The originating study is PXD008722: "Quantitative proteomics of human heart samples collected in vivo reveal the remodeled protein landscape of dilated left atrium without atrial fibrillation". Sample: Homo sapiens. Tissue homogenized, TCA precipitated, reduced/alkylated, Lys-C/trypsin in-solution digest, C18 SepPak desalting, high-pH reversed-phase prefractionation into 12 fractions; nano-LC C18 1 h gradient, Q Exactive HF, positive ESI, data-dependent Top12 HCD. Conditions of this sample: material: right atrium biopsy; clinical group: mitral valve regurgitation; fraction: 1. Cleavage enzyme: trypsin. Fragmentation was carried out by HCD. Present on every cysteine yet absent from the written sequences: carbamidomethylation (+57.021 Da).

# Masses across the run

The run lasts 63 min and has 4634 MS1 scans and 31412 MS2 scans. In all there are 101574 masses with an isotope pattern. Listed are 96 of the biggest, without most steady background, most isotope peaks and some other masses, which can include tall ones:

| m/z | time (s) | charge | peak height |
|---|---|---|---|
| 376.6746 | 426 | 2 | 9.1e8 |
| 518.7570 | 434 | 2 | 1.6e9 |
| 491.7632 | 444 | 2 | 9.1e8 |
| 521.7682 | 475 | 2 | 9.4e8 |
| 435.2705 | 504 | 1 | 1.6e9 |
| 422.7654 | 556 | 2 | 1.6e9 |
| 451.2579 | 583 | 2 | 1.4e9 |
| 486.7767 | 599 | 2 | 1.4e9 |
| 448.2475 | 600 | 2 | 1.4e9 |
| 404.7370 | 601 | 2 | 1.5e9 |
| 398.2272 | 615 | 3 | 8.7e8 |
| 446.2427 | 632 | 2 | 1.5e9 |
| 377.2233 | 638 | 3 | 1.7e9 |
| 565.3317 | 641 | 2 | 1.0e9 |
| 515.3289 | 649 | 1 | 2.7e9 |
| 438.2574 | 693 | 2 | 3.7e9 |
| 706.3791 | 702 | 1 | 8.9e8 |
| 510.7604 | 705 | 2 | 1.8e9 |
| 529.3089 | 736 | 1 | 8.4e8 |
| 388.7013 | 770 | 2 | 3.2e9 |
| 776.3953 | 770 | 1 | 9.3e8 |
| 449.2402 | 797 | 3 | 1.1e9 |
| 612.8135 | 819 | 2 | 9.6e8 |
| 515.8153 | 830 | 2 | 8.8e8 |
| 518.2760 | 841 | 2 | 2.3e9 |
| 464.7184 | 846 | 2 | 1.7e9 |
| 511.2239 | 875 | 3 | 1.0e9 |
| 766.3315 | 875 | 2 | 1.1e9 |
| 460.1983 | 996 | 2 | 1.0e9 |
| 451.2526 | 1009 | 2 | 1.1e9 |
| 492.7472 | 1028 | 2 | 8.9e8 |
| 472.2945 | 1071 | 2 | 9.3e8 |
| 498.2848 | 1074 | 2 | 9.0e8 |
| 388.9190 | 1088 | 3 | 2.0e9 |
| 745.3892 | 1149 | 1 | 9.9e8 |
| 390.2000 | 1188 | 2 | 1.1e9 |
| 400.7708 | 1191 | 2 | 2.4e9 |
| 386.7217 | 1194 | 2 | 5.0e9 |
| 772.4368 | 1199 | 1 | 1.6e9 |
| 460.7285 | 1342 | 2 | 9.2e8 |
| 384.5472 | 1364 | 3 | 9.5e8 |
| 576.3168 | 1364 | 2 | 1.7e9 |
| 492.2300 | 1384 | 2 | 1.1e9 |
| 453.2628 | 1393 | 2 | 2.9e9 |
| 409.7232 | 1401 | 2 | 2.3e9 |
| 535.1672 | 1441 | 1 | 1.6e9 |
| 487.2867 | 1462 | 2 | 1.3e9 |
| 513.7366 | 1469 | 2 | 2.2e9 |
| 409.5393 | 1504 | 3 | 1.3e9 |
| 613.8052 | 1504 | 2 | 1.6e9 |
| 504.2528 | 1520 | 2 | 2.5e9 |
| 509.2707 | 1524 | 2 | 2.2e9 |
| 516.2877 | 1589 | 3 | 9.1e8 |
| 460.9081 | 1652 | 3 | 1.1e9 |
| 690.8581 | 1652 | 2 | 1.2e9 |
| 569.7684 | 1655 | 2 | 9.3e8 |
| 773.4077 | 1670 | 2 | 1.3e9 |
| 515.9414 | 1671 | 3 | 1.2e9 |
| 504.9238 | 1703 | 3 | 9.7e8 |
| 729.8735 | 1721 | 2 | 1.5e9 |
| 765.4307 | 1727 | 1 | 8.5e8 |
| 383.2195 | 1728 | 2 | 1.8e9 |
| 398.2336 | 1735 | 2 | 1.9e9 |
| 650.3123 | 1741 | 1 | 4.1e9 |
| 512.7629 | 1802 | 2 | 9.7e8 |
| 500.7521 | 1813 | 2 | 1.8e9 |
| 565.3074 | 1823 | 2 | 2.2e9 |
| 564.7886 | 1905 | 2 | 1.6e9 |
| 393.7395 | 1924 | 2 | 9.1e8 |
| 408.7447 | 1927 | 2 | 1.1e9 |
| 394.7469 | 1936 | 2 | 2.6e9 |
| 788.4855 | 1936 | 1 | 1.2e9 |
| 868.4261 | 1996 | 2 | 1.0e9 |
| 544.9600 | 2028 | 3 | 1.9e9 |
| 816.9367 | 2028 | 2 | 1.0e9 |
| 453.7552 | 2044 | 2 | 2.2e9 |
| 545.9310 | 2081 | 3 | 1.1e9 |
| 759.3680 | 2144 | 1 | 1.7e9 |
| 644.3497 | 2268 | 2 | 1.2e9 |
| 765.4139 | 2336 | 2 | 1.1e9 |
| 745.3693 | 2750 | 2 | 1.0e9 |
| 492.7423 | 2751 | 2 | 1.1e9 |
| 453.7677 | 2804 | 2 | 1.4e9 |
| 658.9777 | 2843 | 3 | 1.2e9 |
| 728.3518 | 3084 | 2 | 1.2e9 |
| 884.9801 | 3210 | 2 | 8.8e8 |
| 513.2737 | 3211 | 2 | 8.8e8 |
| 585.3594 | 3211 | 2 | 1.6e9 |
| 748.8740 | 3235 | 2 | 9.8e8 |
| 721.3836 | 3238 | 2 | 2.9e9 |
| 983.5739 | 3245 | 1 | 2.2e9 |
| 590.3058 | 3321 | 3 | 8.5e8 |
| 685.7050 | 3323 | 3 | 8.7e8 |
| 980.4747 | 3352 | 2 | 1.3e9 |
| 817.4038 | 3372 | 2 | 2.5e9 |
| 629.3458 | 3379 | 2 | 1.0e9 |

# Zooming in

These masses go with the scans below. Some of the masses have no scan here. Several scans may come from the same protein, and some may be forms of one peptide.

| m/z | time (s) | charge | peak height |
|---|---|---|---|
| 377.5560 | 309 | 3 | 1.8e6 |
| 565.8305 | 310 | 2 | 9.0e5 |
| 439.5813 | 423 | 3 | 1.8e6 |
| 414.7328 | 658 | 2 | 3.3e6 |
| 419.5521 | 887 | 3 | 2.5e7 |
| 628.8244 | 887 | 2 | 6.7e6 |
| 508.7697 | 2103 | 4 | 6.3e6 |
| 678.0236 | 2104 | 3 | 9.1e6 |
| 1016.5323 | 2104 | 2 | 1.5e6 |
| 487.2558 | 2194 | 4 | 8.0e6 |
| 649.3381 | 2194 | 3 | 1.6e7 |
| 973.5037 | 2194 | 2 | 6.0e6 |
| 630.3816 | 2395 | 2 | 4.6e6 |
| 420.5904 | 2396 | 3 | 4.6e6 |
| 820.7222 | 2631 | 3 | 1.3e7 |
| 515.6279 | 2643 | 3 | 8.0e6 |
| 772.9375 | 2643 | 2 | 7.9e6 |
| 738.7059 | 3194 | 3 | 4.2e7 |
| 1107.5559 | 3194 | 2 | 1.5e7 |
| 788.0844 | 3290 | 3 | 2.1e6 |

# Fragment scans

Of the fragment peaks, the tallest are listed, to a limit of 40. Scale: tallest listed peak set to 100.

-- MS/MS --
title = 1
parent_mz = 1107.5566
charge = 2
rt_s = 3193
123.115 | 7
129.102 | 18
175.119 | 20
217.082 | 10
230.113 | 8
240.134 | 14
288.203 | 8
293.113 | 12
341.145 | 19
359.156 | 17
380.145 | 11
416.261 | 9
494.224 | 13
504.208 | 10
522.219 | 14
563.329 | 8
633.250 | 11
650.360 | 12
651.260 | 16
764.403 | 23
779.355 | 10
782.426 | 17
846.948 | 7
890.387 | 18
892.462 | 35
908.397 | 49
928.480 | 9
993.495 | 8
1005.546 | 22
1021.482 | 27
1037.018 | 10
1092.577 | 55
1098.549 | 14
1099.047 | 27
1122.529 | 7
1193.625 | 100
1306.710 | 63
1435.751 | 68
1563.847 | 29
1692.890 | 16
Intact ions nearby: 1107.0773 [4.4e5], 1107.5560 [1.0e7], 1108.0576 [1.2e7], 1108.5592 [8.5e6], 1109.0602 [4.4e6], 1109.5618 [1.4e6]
What each peak is:
ion	m/z
y1 +R	175.119
y2 +L	288.203
y3 +Q	416.261
y4 +F	563.329
y5 +S	650.360
y6 +N	764.403
y7 +Q	892.462
y8 +L	1005.546
y9 +S	1092.577
y10 +T	1193.625
y11 +I	1306.710
y12 +E	1435.751
y13 +K	1563.847
y13++	782.426
y14 +E	1692.890
y14++	846.948
y15++ +Y	928.480
b3 +AAS	230.113
b4 +E	359.156
b5 +Y	522.219
b6 +E	651.260
b7 +K	779.355
b8 +E	908.397
b9 +I	1021.482
b10 +T	1122.529
b4-H2O	341.145
b5-H2O	504.208
b6-H2O	633.250
b8-H2O	890.387
a5	494.224
p-H2O++	1098.549
p-NH3++	1099.047
int(SE)	217.082
int(EY)	293.113
int(SEY)	380.145
Leading candidate: AASEYEKEITSLQNSFQLR
Confidence: firm
Lower-ranked matches: none close
From: Sarcolemmal membrane-associated protein (SLMAP, Q14BN4)

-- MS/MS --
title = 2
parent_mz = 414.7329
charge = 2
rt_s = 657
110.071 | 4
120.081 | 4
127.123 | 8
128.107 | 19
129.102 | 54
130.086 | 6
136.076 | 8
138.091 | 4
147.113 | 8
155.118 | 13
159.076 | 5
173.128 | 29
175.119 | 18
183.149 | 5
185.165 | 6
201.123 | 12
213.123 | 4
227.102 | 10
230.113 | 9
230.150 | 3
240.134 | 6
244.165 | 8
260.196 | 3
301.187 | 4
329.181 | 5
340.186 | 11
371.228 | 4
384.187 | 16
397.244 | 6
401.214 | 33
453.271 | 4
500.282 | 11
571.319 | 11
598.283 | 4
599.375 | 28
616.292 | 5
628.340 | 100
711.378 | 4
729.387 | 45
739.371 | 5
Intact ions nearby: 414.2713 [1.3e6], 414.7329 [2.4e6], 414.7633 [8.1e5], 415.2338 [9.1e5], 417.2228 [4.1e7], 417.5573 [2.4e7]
What each peak is:
ion	m/z
y1 +R	175.119
y3 +PE	401.214
y4 +V	500.282
y5 +A	571.319
y6 +G	628.340
y7 +T	729.387
b2 +VT	201.123
b4 +GA	329.181
y3-NH3	384.187
y7-H2O	711.378
b3-H2O	240.134
a2	173.128
a3	230.150
a4	301.187
int(TG)	159.076
int(PE)	227.102
int(TGA)	230.113
Leading candidate: VTGAVPER
Confidence: firm
Lower-ranked matches: none close
From: Kinesin-like protein KIF13A (KIF13A, Q9H1H9)

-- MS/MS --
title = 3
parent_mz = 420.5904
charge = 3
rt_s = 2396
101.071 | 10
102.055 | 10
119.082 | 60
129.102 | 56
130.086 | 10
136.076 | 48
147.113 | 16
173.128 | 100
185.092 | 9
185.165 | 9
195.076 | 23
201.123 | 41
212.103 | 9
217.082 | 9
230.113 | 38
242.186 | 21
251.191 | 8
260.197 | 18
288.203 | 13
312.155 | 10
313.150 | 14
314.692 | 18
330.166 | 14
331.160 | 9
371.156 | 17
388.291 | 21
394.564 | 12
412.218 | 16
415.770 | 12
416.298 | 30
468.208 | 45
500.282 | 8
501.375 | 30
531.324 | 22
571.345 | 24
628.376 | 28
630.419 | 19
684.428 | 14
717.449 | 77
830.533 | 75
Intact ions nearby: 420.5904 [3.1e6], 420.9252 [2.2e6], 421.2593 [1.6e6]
What each peak is:
ion	m/z
y1 +K	147.113
y2 +L	260.197
y3 +K	388.291
y4 +L	501.375
y4++	251.191
y5 +E	630.419
y6 +S	717.449
y7 +L	830.533
y7++	415.770
b2 +TQ	230.113
b3 +T	331.160
y1-H2O	129.102
y1-NH3	130.086
y2-H2O	242.186
y10-NH3++	571.345
b2-H2O	212.103
b3-H2O	313.150
b4-H2O	412.218
int(LSE-H2O)	312.155
int(LSE)	330.166
immonium Q	101.071
immonium E	102.055
Leading candidate: TQTVLSELKLK
Confidence: firm
Lower-ranked matches: none close
From: Sarcolemmal membrane-associated protein (SLMAP, Q14BN4)

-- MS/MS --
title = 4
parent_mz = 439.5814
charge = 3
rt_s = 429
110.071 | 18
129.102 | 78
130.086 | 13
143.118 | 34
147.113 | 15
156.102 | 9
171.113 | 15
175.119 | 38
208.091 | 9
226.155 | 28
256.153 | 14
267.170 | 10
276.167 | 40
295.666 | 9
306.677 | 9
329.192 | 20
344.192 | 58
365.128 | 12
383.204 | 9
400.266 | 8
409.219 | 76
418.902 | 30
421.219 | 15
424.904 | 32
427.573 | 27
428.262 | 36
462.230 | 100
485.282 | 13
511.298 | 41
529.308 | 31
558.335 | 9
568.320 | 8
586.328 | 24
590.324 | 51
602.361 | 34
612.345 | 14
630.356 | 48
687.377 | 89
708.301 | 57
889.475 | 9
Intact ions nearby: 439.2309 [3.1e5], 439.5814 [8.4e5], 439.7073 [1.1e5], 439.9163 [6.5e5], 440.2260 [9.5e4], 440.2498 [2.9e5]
What each peak is:
ion	m/z
y1 +R	175.119
y2 +T	276.167
y4 +GE	462.230
y5 +K	590.324
y5++	295.666
y6 +P	687.377
y6++	344.192
y8 +TT	889.475
b3 +RTA	329.192
b4 +V	428.262
b5 +T	529.308
b6 +T	630.356
b5-H2O	511.298
b5-H2O++	256.153
b6-H2O	612.345
b6-H2O++	306.677
a4	400.266
a6	602.361
int(AV-CO)	143.118
int(AV)	171.113
int(PK)	226.155
Leading candidate: RTAVTTPKGETR
Confidence: firm
Lower-ranked matches: none close
From: Active breakpoint cluster region-related protein (ABR, Q12979)

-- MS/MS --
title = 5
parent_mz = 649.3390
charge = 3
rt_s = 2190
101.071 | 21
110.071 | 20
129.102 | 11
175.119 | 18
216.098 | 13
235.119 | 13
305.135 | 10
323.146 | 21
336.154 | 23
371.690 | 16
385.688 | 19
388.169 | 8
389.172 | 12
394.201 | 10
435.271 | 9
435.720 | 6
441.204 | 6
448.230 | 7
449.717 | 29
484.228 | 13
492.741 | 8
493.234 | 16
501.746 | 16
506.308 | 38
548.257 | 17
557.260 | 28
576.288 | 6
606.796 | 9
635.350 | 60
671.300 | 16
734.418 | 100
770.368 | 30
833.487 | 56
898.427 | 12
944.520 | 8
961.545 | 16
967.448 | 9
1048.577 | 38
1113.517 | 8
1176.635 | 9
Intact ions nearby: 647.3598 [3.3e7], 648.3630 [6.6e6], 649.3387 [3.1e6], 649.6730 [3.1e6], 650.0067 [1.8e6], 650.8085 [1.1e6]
What each peak is:
ion	m/z
y1 +R	175.119
y3 +FI	435.271
y4 +A	506.308
y5 +E	635.350
y6 +V	734.418
y7 +V	833.487
y8 +Q	961.545
y9 +S	1048.577
y10 +Q	1176.635
b3 +ANH	323.146
b5 +PH	557.260
b6 +N	671.300
b6++	336.154
b7 +V	770.368
b7++	385.688
b8 +Q	898.427
b8++	449.717
b9++ +S	493.234
b10 +Q	1113.517
b11++ +V	606.796
y8-NH3	944.520
b3-H2O	305.135
b8-NH3++	441.204
b9-H2O	967.448
b9-H2O++	484.228
b10-H2O++	548.257
int(QS)	216.098
int(HP)	235.119
int(PHNV)	448.230
int(PHNVQ)	576.288
immonium Q	101.071
immonium H	110.071
Leading candidate: ANHPHNVQSQVVEAFIR
Confidence: firm
Lower-ranked matches: none close
From: Death domain-containing protein CRADD (CRADD, P78560)

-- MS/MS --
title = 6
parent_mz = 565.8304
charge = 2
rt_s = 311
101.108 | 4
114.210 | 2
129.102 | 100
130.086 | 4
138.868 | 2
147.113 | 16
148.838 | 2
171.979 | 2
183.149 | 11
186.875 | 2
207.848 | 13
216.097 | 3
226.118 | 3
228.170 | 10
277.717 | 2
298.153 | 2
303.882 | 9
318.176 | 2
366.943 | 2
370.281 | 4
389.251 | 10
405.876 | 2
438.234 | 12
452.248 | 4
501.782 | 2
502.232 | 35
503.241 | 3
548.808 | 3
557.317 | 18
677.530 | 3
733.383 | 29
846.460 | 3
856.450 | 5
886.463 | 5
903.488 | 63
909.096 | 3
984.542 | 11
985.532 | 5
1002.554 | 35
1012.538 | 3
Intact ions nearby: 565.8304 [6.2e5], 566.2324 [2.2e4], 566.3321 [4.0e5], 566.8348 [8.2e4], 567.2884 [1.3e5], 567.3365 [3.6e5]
What each peak is:
ion	m/z
y1 +K	147.113
y3 +NK	389.251
y6 +SQE	733.383
y7 +I	846.460
y8 +G	903.488
y8++	452.248
y9 +V	1002.554
y9++	501.782
b2 +KV	228.170
b8	856.450
b9 +K	984.542
y1-H2O	129.102
y1-NH3	130.086
y8-NH3	886.463
y9-NH3	985.532
a1	101.108
p-NH3++	557.317
int(SQ)	216.097
Leading candidate: KVGISQENKK
Confidence: firm
Lower-ranked matches: none close
From: PSME3-interacting protein (PSME3IP1, Q9GZU8)

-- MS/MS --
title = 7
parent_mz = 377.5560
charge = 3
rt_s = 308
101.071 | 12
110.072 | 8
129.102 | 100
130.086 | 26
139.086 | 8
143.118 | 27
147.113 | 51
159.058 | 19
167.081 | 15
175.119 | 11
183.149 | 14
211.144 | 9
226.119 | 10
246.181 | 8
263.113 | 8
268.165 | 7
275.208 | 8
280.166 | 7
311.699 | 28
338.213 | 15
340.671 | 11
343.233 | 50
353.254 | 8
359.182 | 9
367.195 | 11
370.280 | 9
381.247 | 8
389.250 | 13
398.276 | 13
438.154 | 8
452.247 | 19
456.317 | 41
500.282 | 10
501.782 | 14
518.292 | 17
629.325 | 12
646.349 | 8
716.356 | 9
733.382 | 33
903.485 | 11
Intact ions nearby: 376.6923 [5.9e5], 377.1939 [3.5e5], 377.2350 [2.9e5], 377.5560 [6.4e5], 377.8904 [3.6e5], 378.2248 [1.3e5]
The same neutral mass as scan 6, in a different charge state and at about the same time. Shared peaks include scan 6's y1, y3, y6, y8, y8++ and y9++.
What each peak is:
ion	m/z
y1 +K	147.113
y2 +K	275.208
y3 +N	389.250
y4 +E	518.292
y5 +Q	646.349
y6 +S	733.382
y6++	367.195
y8 +GI	903.485
y8++	452.247
y9++ +V	501.782
b4	398.276
y1-H2O	129.102
y1-NH3	130.086
y4-H2O	500.282
y5-NH3	629.325
y6-NH3	716.356
b2-NH3	211.144
b3-NH3	268.165
b4-NH3	381.247
a4	370.280
immonium Q	101.071
Leading candidate: KVGISQENKK
Confidence: firm
Lower-ranked matches: none close
From: PSME3-interacting protein (PSME3IP1, Q9GZU8)

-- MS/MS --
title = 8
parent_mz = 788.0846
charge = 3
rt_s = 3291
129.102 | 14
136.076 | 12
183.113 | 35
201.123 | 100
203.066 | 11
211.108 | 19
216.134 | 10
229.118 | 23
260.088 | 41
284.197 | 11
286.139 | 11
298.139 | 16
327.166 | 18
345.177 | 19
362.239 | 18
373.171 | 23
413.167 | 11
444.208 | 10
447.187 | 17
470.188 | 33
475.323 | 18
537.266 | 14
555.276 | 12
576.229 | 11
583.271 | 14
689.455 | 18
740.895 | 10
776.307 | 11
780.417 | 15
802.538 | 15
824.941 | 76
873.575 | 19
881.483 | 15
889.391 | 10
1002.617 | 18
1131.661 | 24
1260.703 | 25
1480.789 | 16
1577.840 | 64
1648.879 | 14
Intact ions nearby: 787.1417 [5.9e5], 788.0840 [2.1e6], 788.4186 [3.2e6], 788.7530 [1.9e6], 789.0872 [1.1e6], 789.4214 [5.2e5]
What each peak is:
ion	m/z
y3 +SKK	362.239
y4 +L	475.323
y6 +TI	689.455
y7 +L	802.538
y8 +A	873.575
y9 +E	1002.617
y10 +E	1131.661
y11 +E	1260.703
y13 +GY	1480.789
y13++	740.895
y14 +P	1577.840
y15 +A	1648.879
y15++	824.941
y16++ +I	881.483
b2 +EV	229.118
y1-H2O	129.102
y14-H2O++	780.417
b2-H2O	211.108
b3-H2O	298.139
b4-H2O	413.167
b5-H2O	470.188
b6-H2O	583.271
a2	201.123
int(SD)	203.066
int(SK)	216.134
int(SDG)	260.088
int(GII)	284.197
int(DGI)	286.139
int(SDGI)	373.171
int(PGYE)	447.187
int(PGYEE)	576.229
immonium Y	136.076
Leading candidate: EVSDGIIAPGYEEEALTILSKK
Confidence: firm
Lower-ranked matches: none close
From: Bifunctional purine biosynthesis protein ATIC (ATIC, P31939)

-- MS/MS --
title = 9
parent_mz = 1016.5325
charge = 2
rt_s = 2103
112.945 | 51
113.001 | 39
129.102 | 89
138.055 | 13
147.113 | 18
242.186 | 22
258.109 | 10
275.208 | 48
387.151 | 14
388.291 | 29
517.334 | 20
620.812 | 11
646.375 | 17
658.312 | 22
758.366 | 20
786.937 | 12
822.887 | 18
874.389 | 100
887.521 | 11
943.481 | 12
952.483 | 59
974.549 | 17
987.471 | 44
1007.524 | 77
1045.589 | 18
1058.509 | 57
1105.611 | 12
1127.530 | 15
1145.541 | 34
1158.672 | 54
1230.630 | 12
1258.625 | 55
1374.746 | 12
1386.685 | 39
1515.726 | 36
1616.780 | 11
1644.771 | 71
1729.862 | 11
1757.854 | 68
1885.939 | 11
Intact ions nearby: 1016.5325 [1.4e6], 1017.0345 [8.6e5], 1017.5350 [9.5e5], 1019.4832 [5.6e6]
What each peak is:
ion	m/z
y1 +K	147.113
y2 +K	275.208
y3 +L	388.291
y4 +E	517.334
y5 +E	646.375
y7 +LQ	887.521
y8 +S	974.549
y9 +A	1045.589
y10 +I	1158.672
y12 +TD	1374.746
b6	658.312
b8 +TD	874.389
b9 +I	987.471
b10 +A	1058.509
b11 +S	1145.541
b12 +L	1258.625
b13 +Q	1386.685
b14 +E	1515.726
b14++	758.366
b15 +E	1644.771
b15++	822.887
b16 +L	1757.854
b17 +K	1885.939
b17++	943.481
y1-H2O	129.102
b11-H2O	1127.530
b12-H2O++	620.812
a12	1230.630
a15	1616.780
a16	1729.862
p-H2O++	1007.524
int(LK)	242.186
int(QE)	258.109
int(QEE)	387.151
Leading candidate: VASERDTDIASLQEELKK
Confidence: firm
Lower-ranked matches: none close
From: Sarcolemmal membrane-associated protein (SLMAP, Q14BN4)

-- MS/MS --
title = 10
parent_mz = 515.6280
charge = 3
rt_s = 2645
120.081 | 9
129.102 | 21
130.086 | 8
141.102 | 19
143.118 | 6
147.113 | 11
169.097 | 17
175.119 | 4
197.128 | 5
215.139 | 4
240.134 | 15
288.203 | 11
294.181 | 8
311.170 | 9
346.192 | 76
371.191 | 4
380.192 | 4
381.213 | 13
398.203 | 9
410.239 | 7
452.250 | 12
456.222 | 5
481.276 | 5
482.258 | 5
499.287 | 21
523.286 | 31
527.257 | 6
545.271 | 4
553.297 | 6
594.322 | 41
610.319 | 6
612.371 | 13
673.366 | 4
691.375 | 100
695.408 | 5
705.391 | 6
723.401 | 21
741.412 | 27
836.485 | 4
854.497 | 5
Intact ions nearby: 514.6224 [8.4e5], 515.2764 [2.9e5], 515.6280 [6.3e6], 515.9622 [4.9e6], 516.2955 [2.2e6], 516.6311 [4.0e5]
What each peak is:
ion	m/z
y1 +K	147.113
y2 +F	294.181
y3 +S	381.213
y4 +A	452.250
y5 +A	523.286
y6 +A	594.322
y7 +P	691.375
y7++	346.192
b7	741.412
b8 +I	854.497
y1-H2O	129.102
y1-NH3	130.086
y7-H2O	673.366
b4-H2O	482.258
b5-H2O	553.297
b7-H2O	723.401
b8-H2O	836.485
a2	215.139
int(PA-CO)	141.102
int(PA)	169.097
int(PAA)	240.134
int(PAAA)	311.170
int(EALG)	371.191
int(PAAAS)	398.203
int(PAAASF)	545.271
immonium F	120.081
Leading candidate: ELKEALGIPAAASFK
Confidence: firm
Lower-ranked matches: none close
From: Bifunctional purine biosynthesis protein ATIC (ATIC, P31939)

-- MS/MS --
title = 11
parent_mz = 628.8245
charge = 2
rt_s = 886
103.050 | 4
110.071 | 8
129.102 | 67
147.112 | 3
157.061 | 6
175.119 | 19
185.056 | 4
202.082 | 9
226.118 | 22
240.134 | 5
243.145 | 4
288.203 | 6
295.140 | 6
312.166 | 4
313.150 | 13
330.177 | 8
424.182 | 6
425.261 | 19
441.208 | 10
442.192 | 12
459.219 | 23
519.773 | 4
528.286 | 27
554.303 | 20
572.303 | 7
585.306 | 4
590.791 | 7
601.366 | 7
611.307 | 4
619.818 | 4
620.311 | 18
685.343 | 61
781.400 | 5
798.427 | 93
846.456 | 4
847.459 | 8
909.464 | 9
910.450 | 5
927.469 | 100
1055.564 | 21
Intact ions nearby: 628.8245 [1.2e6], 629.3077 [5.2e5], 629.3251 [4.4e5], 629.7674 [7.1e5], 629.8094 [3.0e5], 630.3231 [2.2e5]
What each peak is:
ion	m/z
y1 +R	175.119
y2 +I	288.203
y3 +H	425.261
y4 +E	554.303
y5 +M	685.343
y6 +I	798.427
y7 +E	927.469
y8 +K	1055.564
y8++	528.286
y9++ +N	585.306
b2 +SN	202.082
b3 +K	330.177
b4 +E	459.219
b5 +I	572.303
y6-NH3	781.400
y7-H2O	909.464
y7-NH3	910.450
y8-NH3++	519.773
b2-NH3	185.056
b3-H2O	312.166
b3-NH3	313.150
b4-H2O	441.208
b4-NH3	442.192
p-H2O++	619.818
p-NH3++	620.311
int(NK)	243.145
immonium H	110.071
Leading candidate: SNKEIMEHIR
Confidence: firm
Lower-ranked matches: none close
From: Small ribosomal subunit protein mS25 (MRPS25, P82663)

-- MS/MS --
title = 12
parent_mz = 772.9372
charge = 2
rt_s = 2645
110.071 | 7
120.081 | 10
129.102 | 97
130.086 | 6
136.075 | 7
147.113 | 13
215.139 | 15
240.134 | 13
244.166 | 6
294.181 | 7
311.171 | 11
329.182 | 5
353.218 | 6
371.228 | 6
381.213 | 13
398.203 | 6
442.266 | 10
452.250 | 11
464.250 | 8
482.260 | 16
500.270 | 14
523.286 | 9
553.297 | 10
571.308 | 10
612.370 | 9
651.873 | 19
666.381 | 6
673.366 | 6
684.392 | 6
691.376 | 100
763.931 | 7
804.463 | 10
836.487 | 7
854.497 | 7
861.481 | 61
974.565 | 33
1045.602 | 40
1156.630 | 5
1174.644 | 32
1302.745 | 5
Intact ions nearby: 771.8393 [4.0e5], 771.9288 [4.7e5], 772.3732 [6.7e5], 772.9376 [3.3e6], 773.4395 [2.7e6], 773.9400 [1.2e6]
Same neutral mass as scan 10, in a different charge state and at about the same time. Recurring here: scan 10's b8, y1, y2, y3, y4, y5 and y7.
What each peak is:
ion	m/z
y1 +K	147.113
y2 +F	294.181
y3 +S	381.213
y4 +A	452.250
y5 +A	523.286
y7 +PA	691.376
y8 +I	804.463
y9 +G	861.481
y10 +L	974.565
y11 +A	1045.602
y12 +E	1174.644
y13 +K	1302.745
y13++	651.873
b3 +ELK	371.228
b4 +E	500.270
b5 +A	571.308
b6 +L	684.392
b8 +GI	854.497
y1-H2O	129.102
y1-NH3	130.086
y7-H2O	673.366
y12-H2O	1156.630
b3-H2O	353.218
b4-H2O	482.260
b5-H2O	553.297
b6-H2O	666.381
b8-H2O	836.487
a2	215.139
p-H2O++	763.931
int(PAA)	240.134
int(PAAA)	311.171
int(KEA)	329.182
int(PAAAS)	398.203
int(LKEA)	442.266
immonium F	120.081
Leading candidate: ELKEALGIPAAASFK
Confidence: firm
Lower-ranked matches: none close
From: Bifunctional purine biosynthesis protein ATIC (ATIC, P31939)

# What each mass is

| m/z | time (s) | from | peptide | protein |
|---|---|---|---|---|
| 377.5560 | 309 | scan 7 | KVGISQENKK | PSME3IP1 |
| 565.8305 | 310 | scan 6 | KVGISQENKK | PSME3IP1 |
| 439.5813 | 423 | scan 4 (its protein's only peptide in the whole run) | RTAVTTPKGETR | ABR (rests on one peptide) |
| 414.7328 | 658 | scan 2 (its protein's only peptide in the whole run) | VTGAVPER | KIF13A (rests on one peptide) |
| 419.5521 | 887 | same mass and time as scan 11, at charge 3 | SNKEIMEHIR | MRPS25 |
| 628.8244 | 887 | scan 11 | SNKEIMEHIR | MRPS25 |
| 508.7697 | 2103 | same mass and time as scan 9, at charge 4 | VASERDTDIASLQEELKK | SLMAP |
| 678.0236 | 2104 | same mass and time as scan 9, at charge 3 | VASERDTDIASLQEELKK | SLMAP |
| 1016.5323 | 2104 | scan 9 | VASERDTDIASLQEELKK | SLMAP |
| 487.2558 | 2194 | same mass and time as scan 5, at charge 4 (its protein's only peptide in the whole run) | ANHPHNVQSQVVEAFIR | CRADD (rests on one peptide) |
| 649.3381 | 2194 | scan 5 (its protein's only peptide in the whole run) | ANHPHNVQSQVVEAFIR | CRADD (rests on one peptide) |
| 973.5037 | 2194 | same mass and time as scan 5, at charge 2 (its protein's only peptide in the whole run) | ANHPHNVQSQVVEAFIR | CRADD (rests on one peptide) |
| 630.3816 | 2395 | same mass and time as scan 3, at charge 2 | TQTVLSELKLK | SLMAP |
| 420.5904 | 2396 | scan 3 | TQTVLSELKLK | SLMAP |
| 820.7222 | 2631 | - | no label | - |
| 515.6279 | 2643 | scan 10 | ELKEALGIPAAASFK | ATIC |
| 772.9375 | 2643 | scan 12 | ELKEALGIPAAASFK | ATIC |
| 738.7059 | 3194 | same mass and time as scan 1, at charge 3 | AASEYEKEITSLQNSFQLR | SLMAP |
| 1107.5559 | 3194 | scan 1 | AASEYEKEITSLQNSFQLR | SLMAP |
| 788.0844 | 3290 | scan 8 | EVSDGIIAPGYEEEALTILSKK | ATIC |

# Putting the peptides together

- Scans 1, 3 and 9: 3 peptides of Sarcolemmal membrane-associated protein (SLMAP, Q14BN4). These scans cover residues 594-611, 622-640 and 757-767 of its 828 residues.
- Scans 8, 10 and 12: 2 peptides of Bifunctional purine biosynthesis protein ATIC (ATIC, P31939). These scans cover residues 252-266 and 336-357 of its 592 residues.